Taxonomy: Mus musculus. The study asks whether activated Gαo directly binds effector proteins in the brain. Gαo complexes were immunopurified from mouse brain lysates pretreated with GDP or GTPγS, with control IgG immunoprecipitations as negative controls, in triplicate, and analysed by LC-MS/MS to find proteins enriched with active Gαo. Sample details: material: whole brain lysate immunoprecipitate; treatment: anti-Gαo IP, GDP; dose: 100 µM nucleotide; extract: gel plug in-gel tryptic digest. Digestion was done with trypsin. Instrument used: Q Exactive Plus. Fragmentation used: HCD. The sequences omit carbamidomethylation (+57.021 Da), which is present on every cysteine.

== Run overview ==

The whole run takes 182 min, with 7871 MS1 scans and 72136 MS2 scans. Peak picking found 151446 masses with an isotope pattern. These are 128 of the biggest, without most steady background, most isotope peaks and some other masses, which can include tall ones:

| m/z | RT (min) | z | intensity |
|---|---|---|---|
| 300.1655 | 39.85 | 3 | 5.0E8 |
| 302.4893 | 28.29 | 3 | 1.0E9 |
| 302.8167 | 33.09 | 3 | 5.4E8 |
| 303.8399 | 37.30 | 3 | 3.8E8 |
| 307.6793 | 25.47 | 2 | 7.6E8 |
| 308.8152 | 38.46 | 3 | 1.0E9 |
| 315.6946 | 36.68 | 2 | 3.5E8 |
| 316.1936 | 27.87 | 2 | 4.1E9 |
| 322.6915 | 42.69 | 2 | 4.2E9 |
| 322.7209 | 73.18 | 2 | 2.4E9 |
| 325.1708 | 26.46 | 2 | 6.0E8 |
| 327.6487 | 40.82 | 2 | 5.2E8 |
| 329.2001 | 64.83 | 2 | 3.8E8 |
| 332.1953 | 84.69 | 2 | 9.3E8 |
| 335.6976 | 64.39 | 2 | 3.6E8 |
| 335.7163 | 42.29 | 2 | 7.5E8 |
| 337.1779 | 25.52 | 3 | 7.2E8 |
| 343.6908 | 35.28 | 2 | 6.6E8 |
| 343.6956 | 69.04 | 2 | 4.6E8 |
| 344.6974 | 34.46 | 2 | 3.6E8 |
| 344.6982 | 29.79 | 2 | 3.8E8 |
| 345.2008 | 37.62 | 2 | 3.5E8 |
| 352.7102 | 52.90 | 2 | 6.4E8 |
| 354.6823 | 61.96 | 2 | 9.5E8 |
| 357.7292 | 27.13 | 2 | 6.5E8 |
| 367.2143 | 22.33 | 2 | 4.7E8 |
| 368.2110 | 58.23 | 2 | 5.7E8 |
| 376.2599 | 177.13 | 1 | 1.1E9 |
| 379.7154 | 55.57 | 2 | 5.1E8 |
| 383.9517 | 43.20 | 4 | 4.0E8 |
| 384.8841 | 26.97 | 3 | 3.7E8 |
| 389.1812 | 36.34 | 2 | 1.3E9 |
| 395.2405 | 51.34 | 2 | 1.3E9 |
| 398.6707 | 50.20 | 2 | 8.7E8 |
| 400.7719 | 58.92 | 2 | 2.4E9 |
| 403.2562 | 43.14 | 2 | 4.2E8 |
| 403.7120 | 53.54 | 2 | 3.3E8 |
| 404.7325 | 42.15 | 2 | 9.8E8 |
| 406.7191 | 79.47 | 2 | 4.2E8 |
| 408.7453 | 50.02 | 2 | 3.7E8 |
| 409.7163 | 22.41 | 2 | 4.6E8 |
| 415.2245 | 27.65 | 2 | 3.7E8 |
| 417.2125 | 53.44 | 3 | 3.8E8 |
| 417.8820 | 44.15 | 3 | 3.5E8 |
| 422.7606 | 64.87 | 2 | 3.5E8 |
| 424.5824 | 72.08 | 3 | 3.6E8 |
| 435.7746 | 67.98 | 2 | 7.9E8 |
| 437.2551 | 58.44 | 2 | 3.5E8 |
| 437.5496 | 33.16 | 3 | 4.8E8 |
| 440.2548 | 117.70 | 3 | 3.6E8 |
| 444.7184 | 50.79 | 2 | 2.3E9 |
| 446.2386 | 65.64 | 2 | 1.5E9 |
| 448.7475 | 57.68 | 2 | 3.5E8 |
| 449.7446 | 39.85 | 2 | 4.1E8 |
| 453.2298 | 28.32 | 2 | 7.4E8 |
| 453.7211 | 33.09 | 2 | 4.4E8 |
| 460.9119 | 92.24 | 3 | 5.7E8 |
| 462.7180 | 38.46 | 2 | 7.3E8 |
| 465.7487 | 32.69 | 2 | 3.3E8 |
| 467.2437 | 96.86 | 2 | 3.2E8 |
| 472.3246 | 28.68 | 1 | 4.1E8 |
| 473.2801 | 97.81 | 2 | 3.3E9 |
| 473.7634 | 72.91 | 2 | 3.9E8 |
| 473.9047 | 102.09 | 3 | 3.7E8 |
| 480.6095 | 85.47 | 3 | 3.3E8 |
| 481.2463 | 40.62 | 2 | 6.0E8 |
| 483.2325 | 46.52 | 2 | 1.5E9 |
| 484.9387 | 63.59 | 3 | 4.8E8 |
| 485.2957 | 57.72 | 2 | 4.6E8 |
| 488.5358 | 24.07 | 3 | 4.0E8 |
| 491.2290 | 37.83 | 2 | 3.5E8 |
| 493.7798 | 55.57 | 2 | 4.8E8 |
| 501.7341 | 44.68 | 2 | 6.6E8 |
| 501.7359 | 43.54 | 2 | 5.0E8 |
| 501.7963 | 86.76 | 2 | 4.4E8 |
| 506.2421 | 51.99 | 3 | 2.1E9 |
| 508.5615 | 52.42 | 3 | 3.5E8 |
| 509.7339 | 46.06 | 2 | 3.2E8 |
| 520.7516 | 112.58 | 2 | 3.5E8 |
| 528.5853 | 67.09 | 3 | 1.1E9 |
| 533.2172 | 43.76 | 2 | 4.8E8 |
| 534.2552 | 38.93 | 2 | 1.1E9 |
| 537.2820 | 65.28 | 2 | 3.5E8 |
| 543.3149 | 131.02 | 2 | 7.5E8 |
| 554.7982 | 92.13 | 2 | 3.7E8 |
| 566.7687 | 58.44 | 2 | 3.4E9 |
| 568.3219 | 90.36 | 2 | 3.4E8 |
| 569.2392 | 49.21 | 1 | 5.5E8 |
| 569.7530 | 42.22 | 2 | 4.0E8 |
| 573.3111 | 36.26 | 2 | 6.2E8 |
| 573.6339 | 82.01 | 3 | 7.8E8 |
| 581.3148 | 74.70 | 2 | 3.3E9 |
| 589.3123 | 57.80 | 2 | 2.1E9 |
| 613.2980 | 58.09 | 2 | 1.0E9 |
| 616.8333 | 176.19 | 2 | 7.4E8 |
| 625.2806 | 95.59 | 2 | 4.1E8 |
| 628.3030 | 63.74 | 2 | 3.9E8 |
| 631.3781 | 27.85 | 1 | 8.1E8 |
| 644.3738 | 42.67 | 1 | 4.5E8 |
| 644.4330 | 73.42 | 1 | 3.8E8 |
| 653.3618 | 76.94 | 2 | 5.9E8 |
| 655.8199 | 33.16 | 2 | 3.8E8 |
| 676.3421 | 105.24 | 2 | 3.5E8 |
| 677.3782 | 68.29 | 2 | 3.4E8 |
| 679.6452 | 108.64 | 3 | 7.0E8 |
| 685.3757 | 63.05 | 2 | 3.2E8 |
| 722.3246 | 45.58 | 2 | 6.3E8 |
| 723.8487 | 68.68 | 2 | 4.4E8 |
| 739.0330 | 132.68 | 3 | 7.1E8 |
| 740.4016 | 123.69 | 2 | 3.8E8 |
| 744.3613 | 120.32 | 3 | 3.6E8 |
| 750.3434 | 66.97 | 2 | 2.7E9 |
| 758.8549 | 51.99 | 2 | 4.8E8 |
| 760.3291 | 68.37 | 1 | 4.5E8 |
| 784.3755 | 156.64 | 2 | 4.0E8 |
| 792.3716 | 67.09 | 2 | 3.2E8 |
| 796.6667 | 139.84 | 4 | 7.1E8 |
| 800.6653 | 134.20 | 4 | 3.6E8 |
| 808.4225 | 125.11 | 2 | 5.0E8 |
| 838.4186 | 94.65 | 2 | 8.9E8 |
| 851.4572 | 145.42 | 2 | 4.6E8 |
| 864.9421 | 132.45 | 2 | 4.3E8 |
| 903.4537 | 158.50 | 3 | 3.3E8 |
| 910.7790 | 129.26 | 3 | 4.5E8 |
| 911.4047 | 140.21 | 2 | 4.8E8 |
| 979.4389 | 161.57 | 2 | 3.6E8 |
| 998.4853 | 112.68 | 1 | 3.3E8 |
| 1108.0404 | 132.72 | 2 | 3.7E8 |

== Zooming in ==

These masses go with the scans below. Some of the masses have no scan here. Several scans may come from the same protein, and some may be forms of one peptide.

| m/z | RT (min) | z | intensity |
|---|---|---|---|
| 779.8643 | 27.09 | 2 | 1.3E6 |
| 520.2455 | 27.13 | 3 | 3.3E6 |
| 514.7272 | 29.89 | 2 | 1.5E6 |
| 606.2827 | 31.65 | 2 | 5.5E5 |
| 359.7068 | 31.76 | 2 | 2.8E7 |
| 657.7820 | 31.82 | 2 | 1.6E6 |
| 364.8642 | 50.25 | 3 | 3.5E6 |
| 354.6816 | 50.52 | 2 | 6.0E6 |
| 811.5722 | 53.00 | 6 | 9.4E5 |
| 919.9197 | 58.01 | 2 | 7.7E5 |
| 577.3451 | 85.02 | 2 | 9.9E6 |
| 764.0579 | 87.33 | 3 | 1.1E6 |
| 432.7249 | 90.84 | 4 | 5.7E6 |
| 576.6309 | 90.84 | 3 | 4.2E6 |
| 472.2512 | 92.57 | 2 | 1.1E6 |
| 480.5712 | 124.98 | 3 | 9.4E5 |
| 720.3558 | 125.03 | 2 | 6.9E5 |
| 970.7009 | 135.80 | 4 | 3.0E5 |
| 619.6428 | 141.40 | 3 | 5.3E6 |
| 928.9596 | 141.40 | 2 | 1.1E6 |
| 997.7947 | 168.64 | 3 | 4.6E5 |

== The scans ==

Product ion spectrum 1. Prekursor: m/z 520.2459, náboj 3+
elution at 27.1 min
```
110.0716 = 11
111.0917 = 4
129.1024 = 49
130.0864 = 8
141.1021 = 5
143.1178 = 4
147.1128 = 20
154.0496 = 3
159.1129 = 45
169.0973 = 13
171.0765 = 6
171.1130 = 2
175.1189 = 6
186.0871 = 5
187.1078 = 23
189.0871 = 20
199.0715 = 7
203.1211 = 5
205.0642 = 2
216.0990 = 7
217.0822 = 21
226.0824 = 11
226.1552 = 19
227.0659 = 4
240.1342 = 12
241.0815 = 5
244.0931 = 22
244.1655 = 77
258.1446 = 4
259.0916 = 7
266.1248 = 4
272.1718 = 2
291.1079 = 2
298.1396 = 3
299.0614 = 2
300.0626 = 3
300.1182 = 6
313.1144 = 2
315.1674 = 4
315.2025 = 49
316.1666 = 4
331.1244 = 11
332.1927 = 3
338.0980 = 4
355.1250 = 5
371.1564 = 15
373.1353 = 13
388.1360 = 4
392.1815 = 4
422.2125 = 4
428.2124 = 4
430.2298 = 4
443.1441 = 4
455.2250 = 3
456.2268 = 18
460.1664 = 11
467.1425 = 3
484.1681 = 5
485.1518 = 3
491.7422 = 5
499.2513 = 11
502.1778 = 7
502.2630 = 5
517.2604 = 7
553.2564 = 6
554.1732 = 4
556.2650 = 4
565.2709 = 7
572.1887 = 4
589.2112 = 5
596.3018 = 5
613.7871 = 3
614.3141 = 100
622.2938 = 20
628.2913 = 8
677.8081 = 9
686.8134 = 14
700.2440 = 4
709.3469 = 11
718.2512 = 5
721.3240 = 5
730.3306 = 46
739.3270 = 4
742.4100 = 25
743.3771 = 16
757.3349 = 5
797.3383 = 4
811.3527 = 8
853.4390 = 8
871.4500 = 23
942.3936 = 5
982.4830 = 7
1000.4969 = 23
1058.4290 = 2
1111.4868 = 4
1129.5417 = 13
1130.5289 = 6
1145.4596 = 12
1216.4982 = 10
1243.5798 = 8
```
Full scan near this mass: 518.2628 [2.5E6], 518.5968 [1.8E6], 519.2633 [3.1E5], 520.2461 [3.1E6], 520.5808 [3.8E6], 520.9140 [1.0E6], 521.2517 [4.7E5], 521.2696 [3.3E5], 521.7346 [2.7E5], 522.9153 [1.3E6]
Best match: VSENEEEKPSDAPK, 99%
Marked peaks:
mz,ion
614.3141,y6
244.1655,y2
129.1024,y1-H2O
315.2025,y3
730.3306,y13^2
159.1129,a2
742.4100,y7
871.4500,y8
1000.4969,y9
187.1078,b2
244.0931,int(EN)
217.0822,int(SE)
622.2938,y11^2
147.1128,y1
189.0871,int(SE-CO)
226.1552,y2-H2O
371.1564,int(PSDA)
686.8134,y12^2
373.1353,int(ENE)
1129.5417,y10
169.0973,b2-H2O
240.1342,int(EK-H2O)
499.2513,y5-H2O
460.1664,int(SENE)
226.0824,int(EN-H2O)
331.1244,int(SEN)
677.8081,y12-H2O^2
130.0864,y1-NH3
853.4390,y8-H2O
1243.5798,y11
199.0715,int(SE-H2O)
565.2709,y10^2
982.4830,y9-H2O
517.2604,y5
502.1778,int(ENEE)
259.0916,int(EE)
216.0990,int(EN-CO)
300.1182,int(PSD)
355.1250,int(ENE-H2O)
721.3240,y13-H2O^2
596.3018,y6-H2O
241.0815,int(EE-H2O)
491.7422,y9-H2O^2
428.2124,int(KPSD)
258.1446,int(EK)
430.2298,y4
556.2650,y10-H2O^2
1111.4868,b10-H2O
388.1360,int(EEE)
298.1396,b3-H2O
313.1144,int(SEN-H2O)

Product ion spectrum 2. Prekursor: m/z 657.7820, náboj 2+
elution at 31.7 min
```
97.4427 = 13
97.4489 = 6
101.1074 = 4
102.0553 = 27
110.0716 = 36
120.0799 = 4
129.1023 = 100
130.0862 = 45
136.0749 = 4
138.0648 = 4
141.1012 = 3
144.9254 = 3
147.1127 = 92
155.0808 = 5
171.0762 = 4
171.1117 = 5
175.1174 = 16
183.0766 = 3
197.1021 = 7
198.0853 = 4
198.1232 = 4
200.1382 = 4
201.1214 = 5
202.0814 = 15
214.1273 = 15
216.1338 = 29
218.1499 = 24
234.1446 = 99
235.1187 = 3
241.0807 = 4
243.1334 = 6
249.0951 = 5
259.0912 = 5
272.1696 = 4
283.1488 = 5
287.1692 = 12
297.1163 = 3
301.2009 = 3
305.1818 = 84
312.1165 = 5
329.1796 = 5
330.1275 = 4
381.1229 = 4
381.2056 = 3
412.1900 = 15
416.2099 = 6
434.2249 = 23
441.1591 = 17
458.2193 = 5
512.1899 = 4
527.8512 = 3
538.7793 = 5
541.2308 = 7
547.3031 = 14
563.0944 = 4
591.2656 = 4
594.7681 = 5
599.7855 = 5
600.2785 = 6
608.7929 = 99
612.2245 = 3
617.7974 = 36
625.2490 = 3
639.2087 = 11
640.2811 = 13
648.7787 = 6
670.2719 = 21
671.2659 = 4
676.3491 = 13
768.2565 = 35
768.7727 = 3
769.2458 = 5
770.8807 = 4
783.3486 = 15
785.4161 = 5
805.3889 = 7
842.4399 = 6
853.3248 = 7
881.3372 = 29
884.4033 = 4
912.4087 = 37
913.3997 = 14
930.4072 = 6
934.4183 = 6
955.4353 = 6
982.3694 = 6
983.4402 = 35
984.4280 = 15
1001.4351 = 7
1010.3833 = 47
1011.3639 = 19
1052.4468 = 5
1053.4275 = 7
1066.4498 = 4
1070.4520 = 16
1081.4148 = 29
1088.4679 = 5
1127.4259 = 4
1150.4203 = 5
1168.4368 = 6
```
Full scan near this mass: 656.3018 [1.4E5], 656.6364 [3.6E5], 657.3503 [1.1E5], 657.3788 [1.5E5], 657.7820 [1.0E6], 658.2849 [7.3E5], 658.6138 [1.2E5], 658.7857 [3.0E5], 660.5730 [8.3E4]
Best match: GRS[+79.9663]EEELEASK, 99%
Marked peaks:
mz,ion
129.1023,y1-H2O
234.1446,y2
608.7929,p-H3PO4^2
147.1127,y1
305.1818,y3
1010.3833,b8
130.0862,y1-NH3
912.4087,b8-H3PO4
983.4402,b9-H3PO4
768.2565,b6
216.1338,y2-H2O
1081.4148,b9
881.3372,b7
102.0553,immonium E
434.2249,y4
670.2719,b6-H3PO4
412.1900,b4-H3PO4
783.3486,b7-H3PO4
214.1273,b2
547.3031,y5
676.3491,y6
287.1692,y3-H2O
639.2087,b5
805.3889,y7
541.2308,b5-H3PO4
197.1021,b2-NH3
1053.4275,a9
648.7787,p-H2O^2
243.1334,int(EL)
934.4183,y8
416.2099,y4-H2O
1168.4368,b10
1150.4203,b10-H2O
283.1488,b3-H3PO4
259.0912,int(EE)
381.1229,b3
241.0807,int(EE-H2O)
101.1074,immonium K

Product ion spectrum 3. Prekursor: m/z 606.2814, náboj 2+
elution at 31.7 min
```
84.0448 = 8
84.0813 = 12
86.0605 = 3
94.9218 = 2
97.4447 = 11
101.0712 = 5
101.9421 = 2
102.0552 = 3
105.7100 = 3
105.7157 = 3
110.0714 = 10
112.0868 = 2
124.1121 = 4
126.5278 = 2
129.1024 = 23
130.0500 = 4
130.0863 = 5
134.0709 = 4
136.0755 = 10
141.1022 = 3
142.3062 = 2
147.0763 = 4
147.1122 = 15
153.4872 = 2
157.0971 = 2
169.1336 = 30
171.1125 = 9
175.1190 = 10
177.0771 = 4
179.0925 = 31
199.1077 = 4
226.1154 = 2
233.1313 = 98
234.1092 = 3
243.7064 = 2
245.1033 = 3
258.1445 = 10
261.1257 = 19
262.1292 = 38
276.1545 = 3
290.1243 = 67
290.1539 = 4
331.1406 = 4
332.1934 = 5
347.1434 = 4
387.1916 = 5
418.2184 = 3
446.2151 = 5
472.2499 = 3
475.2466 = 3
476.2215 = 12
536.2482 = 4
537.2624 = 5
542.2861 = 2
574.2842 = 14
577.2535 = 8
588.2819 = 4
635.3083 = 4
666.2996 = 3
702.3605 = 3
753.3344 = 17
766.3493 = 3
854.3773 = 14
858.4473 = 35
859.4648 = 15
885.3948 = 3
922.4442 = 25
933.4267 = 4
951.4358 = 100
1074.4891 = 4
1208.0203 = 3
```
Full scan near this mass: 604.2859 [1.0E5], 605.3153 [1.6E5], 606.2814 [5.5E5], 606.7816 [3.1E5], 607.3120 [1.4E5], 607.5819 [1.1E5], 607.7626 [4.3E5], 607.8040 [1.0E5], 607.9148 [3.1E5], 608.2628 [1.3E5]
Best match: M[+15.9949]LPTSESSTSR, 99%
Marked peaks:
mz,ion
951.4358,y9
233.1313,a2
261.1257,b2
753.3344,y7
854.3773,y8
574.2842,p-CH4SO^2
476.2215,y9^2
175.1190,y1
84.0448,immonium E-H2O
537.2624,y5
933.4267,y9-H2O
666.2996,y6
102.0552,immonium E
112.0868,immonium R-NH3

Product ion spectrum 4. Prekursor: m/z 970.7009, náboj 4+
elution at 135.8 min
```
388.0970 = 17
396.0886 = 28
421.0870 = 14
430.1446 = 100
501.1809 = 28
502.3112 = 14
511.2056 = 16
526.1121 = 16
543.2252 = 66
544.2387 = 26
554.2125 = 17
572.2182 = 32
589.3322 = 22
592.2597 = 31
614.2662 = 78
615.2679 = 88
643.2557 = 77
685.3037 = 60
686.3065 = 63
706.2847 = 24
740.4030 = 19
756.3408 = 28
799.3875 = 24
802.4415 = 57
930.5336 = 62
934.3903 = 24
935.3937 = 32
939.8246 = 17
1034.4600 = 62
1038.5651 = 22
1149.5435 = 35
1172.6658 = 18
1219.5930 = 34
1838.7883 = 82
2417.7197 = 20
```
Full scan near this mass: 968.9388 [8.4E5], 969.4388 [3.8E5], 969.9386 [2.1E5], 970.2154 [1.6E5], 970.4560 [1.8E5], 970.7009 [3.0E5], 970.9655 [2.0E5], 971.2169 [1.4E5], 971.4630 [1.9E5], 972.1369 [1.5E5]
Best match: none found

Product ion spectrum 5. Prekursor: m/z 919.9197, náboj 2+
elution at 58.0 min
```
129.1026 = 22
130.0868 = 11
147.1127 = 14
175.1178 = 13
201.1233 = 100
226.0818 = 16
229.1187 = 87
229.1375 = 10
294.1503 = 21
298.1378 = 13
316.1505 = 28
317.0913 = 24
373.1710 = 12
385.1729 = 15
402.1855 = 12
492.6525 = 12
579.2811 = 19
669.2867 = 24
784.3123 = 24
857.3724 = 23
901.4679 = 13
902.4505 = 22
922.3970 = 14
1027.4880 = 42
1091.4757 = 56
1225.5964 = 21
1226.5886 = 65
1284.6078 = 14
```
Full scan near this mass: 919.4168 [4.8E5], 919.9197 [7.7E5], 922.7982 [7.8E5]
Best match: DLSSSSGLGLHDSSSNM[+15.9949]K picked at isotope +1, 90%
Marked peaks:
mz,ion
201.1233,a2
229.1187,b2
1091.4757,y10
316.1505,b3
669.2867,y6
784.3123,y7
857.3724,y8-CH4SO
129.1026,y1-H2O
294.1503,y2
385.1729,b4-H2O
147.1127,y1
298.1378,b3-H2O
130.0868,y1-NH3

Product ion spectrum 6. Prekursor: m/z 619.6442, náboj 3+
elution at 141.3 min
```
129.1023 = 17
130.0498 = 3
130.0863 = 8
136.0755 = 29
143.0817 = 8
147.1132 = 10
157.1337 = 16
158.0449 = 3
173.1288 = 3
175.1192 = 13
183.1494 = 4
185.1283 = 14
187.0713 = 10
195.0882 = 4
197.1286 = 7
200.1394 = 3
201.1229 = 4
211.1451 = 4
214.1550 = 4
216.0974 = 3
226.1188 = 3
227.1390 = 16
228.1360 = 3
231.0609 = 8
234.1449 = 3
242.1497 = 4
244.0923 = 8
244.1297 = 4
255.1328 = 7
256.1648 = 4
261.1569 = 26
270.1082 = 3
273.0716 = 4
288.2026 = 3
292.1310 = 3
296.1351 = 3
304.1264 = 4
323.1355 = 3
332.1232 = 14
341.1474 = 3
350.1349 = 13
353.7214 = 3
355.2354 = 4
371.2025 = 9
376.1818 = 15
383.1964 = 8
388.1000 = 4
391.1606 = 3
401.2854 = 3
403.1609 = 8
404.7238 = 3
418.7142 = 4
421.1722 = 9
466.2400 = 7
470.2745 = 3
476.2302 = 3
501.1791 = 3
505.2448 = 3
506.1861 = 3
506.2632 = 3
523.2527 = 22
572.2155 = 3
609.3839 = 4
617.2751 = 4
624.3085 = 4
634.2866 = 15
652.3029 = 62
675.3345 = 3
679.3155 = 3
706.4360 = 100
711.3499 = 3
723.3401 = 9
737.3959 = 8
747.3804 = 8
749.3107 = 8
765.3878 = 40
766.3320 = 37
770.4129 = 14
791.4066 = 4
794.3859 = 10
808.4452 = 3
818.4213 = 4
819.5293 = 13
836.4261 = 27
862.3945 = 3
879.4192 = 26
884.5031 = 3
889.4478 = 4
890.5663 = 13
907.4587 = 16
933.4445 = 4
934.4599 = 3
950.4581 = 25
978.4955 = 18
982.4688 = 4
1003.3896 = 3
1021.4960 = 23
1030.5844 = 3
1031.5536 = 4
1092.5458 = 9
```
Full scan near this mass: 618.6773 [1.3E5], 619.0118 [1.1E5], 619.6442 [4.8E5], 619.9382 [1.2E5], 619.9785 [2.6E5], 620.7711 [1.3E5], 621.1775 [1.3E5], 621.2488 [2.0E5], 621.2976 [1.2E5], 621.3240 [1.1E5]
Best match: GHTGIGELAAALNEFDNK, 99%
Marked peaks:
mz,ion
652.3029,b7
765.3878,b8
766.3320,y6
836.4261,b9
879.4192,y7
261.1569,y2
950.4581,y8
1021.4960,y9
523.2527,b6
978.4955,b11
129.1023,y1-H2O
907.4587,b10
157.1337,int(LA-CO)
376.1818,y3
634.2866,b7-H2O
185.1283,int(LA)
147.1132,y1
187.0713,int(GE)
1092.5458,y10
143.0817,int(AA)
737.3959,a8
749.3107,y6-NH3
747.3804,b8-H2O
130.0863,y1-NH3
244.0923,int(NE)
383.1964,b8^2
466.2400,b5
195.0882,b2
818.4213,b9-H2O
933.4445,y8-NH3
889.4478,b10-H2O
244.1297,y2-NH3
624.3085,a7
418.7142,b9^2
256.1648,int(LAA)
216.0974,int(NE-CO)
296.1351,b3
228.1360,int(LN)
862.3945,y7-NH3
200.1394,int(LN-CO)
505.2448,b6-H2O
391.1606,int(NEF)
506.1861,int(NEFD)

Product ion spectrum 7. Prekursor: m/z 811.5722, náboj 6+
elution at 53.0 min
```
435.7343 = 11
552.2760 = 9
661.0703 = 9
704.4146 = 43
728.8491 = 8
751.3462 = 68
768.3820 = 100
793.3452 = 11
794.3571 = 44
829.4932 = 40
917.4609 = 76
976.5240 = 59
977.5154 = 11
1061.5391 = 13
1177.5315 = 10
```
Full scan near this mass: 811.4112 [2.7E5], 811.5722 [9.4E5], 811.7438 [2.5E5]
Best match: no confident match

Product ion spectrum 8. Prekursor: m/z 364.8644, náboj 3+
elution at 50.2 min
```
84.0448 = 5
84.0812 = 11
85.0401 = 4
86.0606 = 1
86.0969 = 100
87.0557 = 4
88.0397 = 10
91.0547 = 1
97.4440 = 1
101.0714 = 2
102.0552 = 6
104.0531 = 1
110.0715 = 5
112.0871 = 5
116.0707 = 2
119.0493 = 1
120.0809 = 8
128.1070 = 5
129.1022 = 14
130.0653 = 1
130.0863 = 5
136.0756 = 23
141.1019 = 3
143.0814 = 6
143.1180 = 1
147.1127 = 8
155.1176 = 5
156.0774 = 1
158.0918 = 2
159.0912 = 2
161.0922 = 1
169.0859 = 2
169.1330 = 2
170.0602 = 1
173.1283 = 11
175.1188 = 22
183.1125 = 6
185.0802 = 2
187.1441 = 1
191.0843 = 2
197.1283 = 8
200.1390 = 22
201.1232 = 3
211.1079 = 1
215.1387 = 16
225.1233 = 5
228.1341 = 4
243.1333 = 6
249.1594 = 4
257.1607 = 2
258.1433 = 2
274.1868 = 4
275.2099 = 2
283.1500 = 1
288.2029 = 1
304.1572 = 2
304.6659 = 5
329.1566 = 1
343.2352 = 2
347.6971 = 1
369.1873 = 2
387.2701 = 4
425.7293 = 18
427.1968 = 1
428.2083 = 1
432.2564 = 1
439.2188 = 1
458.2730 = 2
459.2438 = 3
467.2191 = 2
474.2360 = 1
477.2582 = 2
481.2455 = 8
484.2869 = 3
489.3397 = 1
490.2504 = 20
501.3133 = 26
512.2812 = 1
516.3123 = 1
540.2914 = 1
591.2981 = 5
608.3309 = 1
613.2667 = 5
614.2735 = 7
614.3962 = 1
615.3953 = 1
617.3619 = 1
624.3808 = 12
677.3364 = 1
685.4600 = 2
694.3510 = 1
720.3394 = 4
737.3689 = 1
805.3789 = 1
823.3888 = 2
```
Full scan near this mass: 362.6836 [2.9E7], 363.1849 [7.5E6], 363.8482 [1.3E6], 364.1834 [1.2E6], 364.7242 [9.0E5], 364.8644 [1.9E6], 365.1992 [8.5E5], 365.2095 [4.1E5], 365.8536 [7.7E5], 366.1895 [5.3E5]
Best match: IELENYRR, 99%
Marked peaks:
mz,ion
86.0969,immonium L/I
136.0756,immonium Y
175.1188,y1
490.2504,y7^2
425.7293,y6^2
215.1387,a2
481.2455,y7-H2O^2
243.1333,b2
102.0552,immonium E
591.2981,y4-NH3
225.1233,b2-H2O
304.6659,y4^2
84.0448,immonium E-H2O
112.0871,immonium R-NH3
720.3394,y5-NH3
87.0557,immonium N
477.2582,y3-NH3
369.1873,y5^2
158.0918,y1-NH3
737.3689,y5
608.3309,y4

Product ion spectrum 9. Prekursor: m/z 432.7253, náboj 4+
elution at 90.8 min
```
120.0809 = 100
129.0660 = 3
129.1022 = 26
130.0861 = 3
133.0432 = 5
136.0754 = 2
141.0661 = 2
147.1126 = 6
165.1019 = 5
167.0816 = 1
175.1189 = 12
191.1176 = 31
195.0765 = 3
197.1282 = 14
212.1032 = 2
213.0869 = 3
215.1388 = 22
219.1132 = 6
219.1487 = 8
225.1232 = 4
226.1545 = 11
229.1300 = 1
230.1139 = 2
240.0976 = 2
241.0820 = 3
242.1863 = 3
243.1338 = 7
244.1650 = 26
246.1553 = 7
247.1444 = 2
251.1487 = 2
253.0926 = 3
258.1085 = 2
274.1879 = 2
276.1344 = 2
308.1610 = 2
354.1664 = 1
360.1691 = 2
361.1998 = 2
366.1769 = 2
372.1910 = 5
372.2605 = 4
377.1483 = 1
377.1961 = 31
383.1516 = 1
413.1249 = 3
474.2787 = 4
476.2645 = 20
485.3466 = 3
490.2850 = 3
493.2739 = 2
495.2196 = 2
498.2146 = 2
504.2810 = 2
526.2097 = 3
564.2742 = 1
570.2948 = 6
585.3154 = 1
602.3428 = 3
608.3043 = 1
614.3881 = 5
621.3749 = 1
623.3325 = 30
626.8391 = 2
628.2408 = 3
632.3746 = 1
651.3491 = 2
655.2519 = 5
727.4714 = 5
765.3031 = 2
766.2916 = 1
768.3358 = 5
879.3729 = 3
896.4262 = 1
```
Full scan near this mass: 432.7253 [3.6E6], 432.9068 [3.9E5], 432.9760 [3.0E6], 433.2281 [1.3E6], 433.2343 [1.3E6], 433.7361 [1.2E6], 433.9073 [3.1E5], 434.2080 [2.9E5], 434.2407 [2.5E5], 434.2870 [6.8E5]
Best match: AFQELCDHLELKPK, 99%
Marked peaks:
mz,ion
120.0809,immonium F
191.1176,a2
129.1022,y1-H2O
244.1650,y2
226.1545,y2-H2O
570.2948,y9^2
219.1132,b2
147.1126,y1
614.3881,y5
727.4714,y6
133.0432,immonium C(cam)
372.2605,y3
130.0861,y1-NH3
413.1249,int(CDH)
526.2097,int(LCDH)
485.3466,y4
490.2850,y8^2
493.2739,int(HLEL)
495.2196,int(DHLE)
626.8391,y10^2
366.1769,int(DHL)

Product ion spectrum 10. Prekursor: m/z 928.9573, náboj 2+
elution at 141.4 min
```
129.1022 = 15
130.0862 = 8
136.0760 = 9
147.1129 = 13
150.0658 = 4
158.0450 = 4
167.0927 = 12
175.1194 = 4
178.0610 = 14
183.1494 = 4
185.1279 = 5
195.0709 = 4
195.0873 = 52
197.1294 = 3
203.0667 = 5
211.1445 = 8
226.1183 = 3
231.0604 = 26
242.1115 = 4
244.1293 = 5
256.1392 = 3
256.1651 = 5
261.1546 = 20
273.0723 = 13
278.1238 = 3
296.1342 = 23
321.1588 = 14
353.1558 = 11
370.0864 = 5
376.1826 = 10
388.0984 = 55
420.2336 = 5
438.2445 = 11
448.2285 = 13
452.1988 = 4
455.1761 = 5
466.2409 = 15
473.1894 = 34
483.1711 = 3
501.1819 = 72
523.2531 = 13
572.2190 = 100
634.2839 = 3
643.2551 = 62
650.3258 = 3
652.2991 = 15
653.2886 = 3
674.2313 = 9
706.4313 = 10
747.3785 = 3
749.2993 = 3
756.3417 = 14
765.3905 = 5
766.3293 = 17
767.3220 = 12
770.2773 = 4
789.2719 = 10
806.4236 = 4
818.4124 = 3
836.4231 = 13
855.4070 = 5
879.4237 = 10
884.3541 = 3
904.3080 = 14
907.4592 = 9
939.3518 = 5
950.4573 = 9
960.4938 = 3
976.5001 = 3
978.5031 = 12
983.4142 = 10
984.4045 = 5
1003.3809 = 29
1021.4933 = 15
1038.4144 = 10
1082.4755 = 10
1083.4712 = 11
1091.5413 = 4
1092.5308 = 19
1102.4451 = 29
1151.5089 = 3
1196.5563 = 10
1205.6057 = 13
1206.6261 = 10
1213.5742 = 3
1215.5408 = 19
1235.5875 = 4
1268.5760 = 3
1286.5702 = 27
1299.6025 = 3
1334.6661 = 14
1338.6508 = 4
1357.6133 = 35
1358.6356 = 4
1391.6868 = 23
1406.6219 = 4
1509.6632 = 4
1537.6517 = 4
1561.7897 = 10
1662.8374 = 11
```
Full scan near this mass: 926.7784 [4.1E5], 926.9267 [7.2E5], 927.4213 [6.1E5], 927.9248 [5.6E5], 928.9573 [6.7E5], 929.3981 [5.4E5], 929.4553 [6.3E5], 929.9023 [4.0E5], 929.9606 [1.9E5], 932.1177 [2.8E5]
The same neutral mass as scan 6, in a different charge state and at about the same time. Shared peaks include that scan's y1, y2, y3, y6, y7, y8, y9 and y10.
Best match: GHTGIGELAAALNEFDNK, 99%
Marked peaks:
mz,ion
195.0873,b2
296.1342,b3
1391.6868,y13
261.1546,y2
1092.5308,y10
766.3293,y6
129.1022,y1-H2O
652.2991,b7
1021.4933,y9
466.2409,b5
1334.6661,b14
1205.6057,b13
147.1129,y1
523.2531,b6
836.4231,b9
448.2285,b5-H2O
978.5031,b11
167.0927,a2
353.1558,b4
1662.8374,y16
438.2445,a5
879.4237,y7
1561.7897,y15
376.1826,y3
907.4592,b10
950.4573,y8
130.0862,y1-NH3
256.1651,int(LAA)
244.1293,y2-NH3
765.3905,b8
749.2993,y6-NH3
747.3785,b8-H2O
278.1238,b3-H2O
634.2839,b7-H2O
960.4938,b11-H2O
818.4124,b9-H2O

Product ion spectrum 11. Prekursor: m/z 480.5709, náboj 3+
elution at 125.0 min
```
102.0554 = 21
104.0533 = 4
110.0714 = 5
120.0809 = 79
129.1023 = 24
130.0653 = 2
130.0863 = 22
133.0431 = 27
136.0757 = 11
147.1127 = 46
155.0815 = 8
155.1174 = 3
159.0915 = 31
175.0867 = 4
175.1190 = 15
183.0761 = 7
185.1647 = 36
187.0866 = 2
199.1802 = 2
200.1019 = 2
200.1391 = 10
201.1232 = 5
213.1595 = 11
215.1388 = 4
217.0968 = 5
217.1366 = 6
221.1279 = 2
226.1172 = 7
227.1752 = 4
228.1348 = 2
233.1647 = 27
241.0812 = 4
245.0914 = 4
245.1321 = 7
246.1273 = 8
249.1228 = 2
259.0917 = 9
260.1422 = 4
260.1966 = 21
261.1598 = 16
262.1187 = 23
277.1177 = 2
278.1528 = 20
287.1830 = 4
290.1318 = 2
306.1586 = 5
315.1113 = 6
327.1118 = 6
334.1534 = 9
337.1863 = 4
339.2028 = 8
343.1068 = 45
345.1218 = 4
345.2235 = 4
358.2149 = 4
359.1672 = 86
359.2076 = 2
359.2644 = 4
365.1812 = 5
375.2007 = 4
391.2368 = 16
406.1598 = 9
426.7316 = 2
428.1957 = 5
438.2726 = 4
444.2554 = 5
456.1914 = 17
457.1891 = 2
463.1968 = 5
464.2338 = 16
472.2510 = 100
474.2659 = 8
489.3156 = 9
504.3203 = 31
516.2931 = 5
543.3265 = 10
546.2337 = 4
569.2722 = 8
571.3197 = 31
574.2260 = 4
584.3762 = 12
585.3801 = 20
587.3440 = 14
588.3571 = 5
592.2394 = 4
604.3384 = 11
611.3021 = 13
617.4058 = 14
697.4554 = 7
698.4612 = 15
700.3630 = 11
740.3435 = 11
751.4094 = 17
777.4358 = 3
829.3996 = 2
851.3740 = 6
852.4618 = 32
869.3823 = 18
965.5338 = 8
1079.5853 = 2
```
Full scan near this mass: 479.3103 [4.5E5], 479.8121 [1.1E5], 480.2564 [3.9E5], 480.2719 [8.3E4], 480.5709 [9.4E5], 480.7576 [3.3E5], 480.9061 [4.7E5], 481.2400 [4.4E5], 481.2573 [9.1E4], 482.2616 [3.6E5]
Best match: RSDLVEEFWMK, 99%
Marked peaks:
mz,ion
472.2510,b4
359.1672,b3
120.0809,immonium F
147.1127,y1
159.0915,immonium W
571.3197,b5
129.1023,y1-H2O
130.0863,y1-NH3
102.0554,immonium E
278.1528,y2
869.3823,y6
464.2338,y3
611.3021,y4
740.3435,y5
700.3630,b6
543.3265,a5
406.1598,int(EEF)
851.3740,y6-H2O
444.2554,a4
463.1968,int(EFW)
104.0533,immonium M
260.1422,y2-H2O
592.2394,int(EEFW)
829.3996,b7

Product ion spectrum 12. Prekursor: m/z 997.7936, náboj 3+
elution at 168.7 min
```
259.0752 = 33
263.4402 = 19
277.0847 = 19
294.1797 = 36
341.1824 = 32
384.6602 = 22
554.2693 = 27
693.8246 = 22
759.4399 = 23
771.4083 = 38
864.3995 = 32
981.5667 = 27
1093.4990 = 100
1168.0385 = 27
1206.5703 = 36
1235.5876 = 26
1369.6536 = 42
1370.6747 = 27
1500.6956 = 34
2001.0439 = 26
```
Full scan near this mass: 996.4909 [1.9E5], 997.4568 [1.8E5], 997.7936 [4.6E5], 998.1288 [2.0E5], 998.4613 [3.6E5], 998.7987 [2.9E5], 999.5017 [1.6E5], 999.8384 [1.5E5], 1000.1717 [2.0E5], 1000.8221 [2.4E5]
Best match: EM[+15.9949]ASVGEPDKLSMVMYLTQFYEMFK picked at isotope +1, 90%
Marked peaks:
mz,ion
1093.4990,y8
1369.6536,y10
294.1797,y2
1206.5703,y9
1500.6956,y11
259.0752,b2-H2O
341.1824,int(PDK)
864.3995,y6
554.2693,y4
277.0847,b2

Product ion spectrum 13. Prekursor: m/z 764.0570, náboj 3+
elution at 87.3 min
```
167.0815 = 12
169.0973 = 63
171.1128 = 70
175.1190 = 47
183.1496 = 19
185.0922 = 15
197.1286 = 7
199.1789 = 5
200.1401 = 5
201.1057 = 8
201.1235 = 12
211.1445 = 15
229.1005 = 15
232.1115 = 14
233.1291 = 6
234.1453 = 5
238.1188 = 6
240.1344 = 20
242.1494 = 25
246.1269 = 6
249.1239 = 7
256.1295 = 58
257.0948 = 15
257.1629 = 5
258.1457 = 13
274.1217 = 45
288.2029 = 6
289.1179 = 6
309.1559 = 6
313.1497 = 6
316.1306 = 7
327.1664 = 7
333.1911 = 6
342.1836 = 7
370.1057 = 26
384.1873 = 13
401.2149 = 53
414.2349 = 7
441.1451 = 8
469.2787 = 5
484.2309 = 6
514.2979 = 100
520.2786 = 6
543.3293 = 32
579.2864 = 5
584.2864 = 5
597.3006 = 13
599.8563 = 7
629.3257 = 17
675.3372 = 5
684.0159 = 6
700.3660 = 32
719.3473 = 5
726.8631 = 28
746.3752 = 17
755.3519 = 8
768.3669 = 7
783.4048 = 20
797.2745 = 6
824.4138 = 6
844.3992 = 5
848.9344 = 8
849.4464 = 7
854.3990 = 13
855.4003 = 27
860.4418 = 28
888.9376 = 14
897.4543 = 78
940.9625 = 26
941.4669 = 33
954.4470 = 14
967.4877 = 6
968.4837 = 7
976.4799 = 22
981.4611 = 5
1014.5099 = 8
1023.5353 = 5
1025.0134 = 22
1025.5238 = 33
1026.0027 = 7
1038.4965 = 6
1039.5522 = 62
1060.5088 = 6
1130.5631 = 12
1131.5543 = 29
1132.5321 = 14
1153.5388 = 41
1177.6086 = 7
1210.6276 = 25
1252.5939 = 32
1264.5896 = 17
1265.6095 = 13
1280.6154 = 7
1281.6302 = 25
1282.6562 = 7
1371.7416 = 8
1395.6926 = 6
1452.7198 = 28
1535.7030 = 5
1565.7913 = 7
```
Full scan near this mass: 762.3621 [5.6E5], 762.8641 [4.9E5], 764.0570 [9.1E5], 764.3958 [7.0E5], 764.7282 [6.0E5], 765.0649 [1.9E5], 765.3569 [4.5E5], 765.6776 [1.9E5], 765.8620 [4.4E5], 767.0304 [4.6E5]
Best match: GIAPASPMLGNAGNPNKADIPER, 99%
Marked peaks:
mz,ion
514.2979,y4
897.4543,y17^2
171.1128,b2
169.0973,int(AP)
1039.5522,y9
256.1295,int(PAS)
401.2149,y3
175.1190,y1
941.4669,y18^2 13C
1025.5238,y20^2 13C
700.3660,y6
726.8631,y14^2
1452.7198,y14
940.9625,y18^2
1210.6276,y11
242.1494,b3
976.4799,y19^2
1025.0134,y20^2
240.1344,int(APA)
783.4048,y15^2
183.1496,int(IP-CO)
629.3257,y5
185.0922,int(SP)
229.1005,int(PM)
211.1445,int(IP)
888.9376,b19^2
384.1873,y3-NH3
597.3006,y11-NH3^2
167.0815,int(SP-H2O)
201.1057,int(PM-CO)
848.9344,y16^2
327.1664,int(APAS)
342.1836,int(PML)
1565.7913,y15
316.1306,int(SPM)
520.2786,y9^2
238.1188,int(PAS-H2O)
967.4877,y19-H2O^2
1395.6926,y13
584.2864,int(PMLGNA)
200.1401,int(KA)

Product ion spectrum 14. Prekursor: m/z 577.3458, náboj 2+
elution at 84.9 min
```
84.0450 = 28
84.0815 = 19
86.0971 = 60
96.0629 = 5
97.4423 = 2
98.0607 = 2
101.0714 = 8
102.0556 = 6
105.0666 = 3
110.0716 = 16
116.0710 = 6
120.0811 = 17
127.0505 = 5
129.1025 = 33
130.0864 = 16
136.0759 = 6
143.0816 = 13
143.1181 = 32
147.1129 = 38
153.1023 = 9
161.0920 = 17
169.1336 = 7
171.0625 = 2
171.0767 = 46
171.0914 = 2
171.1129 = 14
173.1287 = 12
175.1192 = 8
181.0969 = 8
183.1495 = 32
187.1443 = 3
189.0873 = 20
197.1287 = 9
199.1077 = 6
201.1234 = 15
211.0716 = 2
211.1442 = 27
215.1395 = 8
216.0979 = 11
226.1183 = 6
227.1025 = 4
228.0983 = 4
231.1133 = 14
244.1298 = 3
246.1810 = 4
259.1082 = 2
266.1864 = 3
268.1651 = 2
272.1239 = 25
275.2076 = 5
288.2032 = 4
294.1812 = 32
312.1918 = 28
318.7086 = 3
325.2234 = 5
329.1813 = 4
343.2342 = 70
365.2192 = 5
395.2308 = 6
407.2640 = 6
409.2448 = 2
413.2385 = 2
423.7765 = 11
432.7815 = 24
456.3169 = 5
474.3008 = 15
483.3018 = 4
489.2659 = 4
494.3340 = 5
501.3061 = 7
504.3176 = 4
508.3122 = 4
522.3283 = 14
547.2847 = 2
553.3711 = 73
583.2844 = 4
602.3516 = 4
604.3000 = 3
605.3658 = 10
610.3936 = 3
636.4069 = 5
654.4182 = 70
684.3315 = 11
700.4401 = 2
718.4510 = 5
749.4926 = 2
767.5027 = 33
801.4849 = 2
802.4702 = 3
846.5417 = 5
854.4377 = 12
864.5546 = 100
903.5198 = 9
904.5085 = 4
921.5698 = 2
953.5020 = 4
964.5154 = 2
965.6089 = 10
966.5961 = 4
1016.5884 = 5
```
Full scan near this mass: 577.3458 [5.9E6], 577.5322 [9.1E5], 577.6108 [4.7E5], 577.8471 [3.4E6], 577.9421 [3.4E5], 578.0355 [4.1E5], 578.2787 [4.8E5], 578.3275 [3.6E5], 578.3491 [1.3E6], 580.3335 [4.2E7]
Best match: TSTPLTPLPVK, 99%
Marked peaks:
mz,ion
864.5546,y8
553.3711,y5
343.2342,y3
654.4182,y6
86.0971,immonium L/I
171.0767,b2-H2O
147.1129,y1
767.5027,y7
129.1025,y1-H2O
183.1495,int(PL-CO)
294.1812,int(TPL-H2O)
312.1918,int(TPL)
211.1442,int(PL)
272.1239,b3-H2O
432.7815,y8^2
189.0873,b2
84.0815,immonium K-NH3
161.0920,a2
130.0864,y1-NH3
474.3008,y9-H2O^2
171.1129,int(TP-CO)
522.3283,int(PLTPL)
423.7765,y8-H2O^2
965.6089,y9
197.1287,int(PV)
215.1395,int(LT)
181.0969,int(TP-H2O)
169.1336,int(PV-CO)
407.2640,int(PLPV)
199.1077,int(TP)
636.4069,y6-H2O
846.5417,y8-H2O
325.2234,y3-H2O
456.3169,y4
246.1810,y2
483.3018,y9^2
187.1443,int(LT-CO)
318.7086,y6-H2O^2
409.2448,int(PLTP)
413.2385,int(TPLT)
749.4926,y7-H2O

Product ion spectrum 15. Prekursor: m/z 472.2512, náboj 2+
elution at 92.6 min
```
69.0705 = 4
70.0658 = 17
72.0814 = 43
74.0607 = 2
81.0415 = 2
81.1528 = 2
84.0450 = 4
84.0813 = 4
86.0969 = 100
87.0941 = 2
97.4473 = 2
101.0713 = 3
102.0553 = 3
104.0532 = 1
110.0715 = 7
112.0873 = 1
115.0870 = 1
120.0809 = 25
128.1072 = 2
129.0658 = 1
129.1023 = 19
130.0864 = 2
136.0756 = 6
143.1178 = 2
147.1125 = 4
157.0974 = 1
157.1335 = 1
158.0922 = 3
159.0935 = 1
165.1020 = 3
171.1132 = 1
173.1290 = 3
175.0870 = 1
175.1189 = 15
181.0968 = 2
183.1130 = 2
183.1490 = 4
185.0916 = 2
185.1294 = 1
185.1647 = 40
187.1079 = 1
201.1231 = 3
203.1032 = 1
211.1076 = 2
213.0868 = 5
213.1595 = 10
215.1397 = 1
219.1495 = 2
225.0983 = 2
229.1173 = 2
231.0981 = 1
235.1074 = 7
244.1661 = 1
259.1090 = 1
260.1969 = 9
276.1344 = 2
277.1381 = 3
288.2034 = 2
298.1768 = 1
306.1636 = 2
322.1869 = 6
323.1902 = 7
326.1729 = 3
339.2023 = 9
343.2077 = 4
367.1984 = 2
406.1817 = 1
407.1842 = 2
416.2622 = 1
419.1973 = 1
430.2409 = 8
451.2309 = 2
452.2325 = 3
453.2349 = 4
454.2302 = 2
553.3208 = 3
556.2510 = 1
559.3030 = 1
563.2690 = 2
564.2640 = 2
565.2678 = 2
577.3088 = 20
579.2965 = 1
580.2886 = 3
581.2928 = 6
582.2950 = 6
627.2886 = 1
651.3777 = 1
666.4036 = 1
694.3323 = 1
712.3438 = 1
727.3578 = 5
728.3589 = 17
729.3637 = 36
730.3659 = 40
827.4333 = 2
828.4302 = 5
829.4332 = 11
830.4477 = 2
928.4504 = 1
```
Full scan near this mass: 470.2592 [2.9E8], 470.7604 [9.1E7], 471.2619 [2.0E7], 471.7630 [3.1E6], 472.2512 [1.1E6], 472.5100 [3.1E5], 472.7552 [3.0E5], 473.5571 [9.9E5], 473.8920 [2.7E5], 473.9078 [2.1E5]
Best match: [-17.0265]-QVGVFSPAR, 90%
Marked peaks:
mz,ion
72.0814,immonium V
120.0809,immonium F
577.3088,y5
70.0658,immonium P
175.1189,y1
339.2023,a4
430.2409,y4
343.2077,y3
84.0450,a1
158.0922,y1-NH3
101.0713,immonium Q
183.1130,a2
211.1076,b2
367.1984,b4
112.0873,immonium R-NH3
559.3030,y5-H2O

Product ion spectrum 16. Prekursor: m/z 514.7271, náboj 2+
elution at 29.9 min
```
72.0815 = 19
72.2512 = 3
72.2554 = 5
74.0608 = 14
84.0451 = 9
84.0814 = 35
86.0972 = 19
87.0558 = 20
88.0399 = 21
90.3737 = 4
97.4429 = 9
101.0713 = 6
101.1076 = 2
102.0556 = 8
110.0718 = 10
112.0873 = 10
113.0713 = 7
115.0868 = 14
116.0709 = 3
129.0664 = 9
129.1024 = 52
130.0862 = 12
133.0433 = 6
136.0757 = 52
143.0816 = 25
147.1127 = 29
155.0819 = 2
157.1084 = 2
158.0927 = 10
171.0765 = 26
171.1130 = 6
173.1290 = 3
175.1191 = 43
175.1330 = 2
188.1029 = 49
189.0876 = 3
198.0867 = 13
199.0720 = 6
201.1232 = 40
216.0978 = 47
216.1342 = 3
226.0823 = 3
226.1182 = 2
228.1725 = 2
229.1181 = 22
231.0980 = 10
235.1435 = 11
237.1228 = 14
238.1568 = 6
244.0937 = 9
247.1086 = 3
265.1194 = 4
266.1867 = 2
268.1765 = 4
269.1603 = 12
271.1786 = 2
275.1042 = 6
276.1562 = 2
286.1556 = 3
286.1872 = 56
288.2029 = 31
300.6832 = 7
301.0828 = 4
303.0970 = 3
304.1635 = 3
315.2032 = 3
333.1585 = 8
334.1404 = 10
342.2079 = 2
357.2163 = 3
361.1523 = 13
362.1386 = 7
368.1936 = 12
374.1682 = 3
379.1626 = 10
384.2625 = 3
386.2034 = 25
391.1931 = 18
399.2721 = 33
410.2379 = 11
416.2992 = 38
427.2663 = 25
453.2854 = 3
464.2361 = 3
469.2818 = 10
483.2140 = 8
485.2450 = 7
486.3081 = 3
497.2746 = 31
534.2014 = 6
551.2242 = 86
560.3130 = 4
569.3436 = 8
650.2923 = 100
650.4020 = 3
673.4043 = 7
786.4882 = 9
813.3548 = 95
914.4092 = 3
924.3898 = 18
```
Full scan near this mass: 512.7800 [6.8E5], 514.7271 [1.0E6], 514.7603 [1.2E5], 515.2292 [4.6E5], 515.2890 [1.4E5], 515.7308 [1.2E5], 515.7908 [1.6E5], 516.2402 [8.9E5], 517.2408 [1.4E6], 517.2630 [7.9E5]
Best match: NTYVCSER, 99%
Marked peaks:
mz,ion
650.2923,y5
813.3548,y6
551.2242,y4
136.0757,immonium Y
188.1029,a2
216.0978,b2
175.1191,y1
87.0558,a1
72.0815,immonium V
391.1931,y3
74.0608,immonium T
237.1228,int(TY-CO)
361.1523,b3-H2O
198.0867,b2-H2O
379.1626,b3
158.0927,y1-NH3
112.0873,immonium R-NH3
84.0451,immonium E-H2O
102.0556,immonium E
362.1386,b3-NH3
534.2014,y4-NH3
133.0433,immonium C(cam)
199.0720,b2-NH3
265.1194,int(TY)
247.1086,int(TY-H2O)
374.1682,y3-NH3
304.1635,y2
914.4092,y7
157.1084,y1-H2O

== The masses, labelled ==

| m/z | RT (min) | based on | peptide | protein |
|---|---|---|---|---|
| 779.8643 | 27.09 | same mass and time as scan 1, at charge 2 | VSENEEEKPSDAPK | Mical3 |
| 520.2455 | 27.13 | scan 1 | VSENEEEKPSDAPK | Mical3 |
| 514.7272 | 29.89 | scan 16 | NTYVCSER | Mark3 |
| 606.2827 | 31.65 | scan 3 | M[+15.9949]LPTSESSTSR | Mical3 |
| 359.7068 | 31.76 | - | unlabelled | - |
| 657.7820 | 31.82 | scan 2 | GRS[+79.9663]EEELEASK | Mical3 |
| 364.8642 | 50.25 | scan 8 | IELENYRR | Mical3 |
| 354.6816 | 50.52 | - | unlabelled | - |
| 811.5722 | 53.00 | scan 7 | unlabelled | - |
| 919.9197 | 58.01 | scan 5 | DLSSSSGLGLHDSSSNM[+15.9949]K picked at isotope +1 | Mical3 |
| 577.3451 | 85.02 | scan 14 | TSTPLTPLPVK | Mical3 |
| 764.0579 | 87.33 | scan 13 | GIAPASPMLGNAGNPNKADIPER | Mark3 |
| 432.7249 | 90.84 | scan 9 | AFQELCDHLELKPK | Mical3 |
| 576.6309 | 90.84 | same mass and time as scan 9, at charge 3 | AFQELCDHLELKPK | Mical3 |
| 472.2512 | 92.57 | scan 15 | [-17.0265]-QVGVFSPAR | Mical3 |
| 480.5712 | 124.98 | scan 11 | RSDLVEEFWMK | Mical3 |
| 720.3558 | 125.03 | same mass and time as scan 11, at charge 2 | RSDLVEEFWMK | Mical3 |
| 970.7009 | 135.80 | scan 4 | unlabelled | - |
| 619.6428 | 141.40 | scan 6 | GHTGIGELAAALNEFDNK | Ctnna2 |
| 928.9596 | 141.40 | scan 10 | GHTGIGELAAALNEFDNK | Ctnna2 |
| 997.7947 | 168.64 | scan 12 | EM[+15.9949]ASVGEPDKLSMVMYLTQFYEMFK picked at isotope +1 | Mical3 |

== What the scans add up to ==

- Scans 1, 2, 3, 5, 8, 9, 11, 12, 14 and 15: 10 peptides of [F-actin]-monooxygenase MICAL3 (Mical3, Q8CJ19). These scans cover residues 31-44, 600-624, 891-898, 975-985, 1051-1061, 1130-1143, 1162-1170, 1287-1297, 1318-1328 and 1419-1436 of its 1993 residues.
- Scans 13 and 16: 2 peptides of MAP/microtubule affinity-regulating kinase 3 (Mark3, Q03141). These scans cover residues 464-486 and 506-513 of its 753 residues.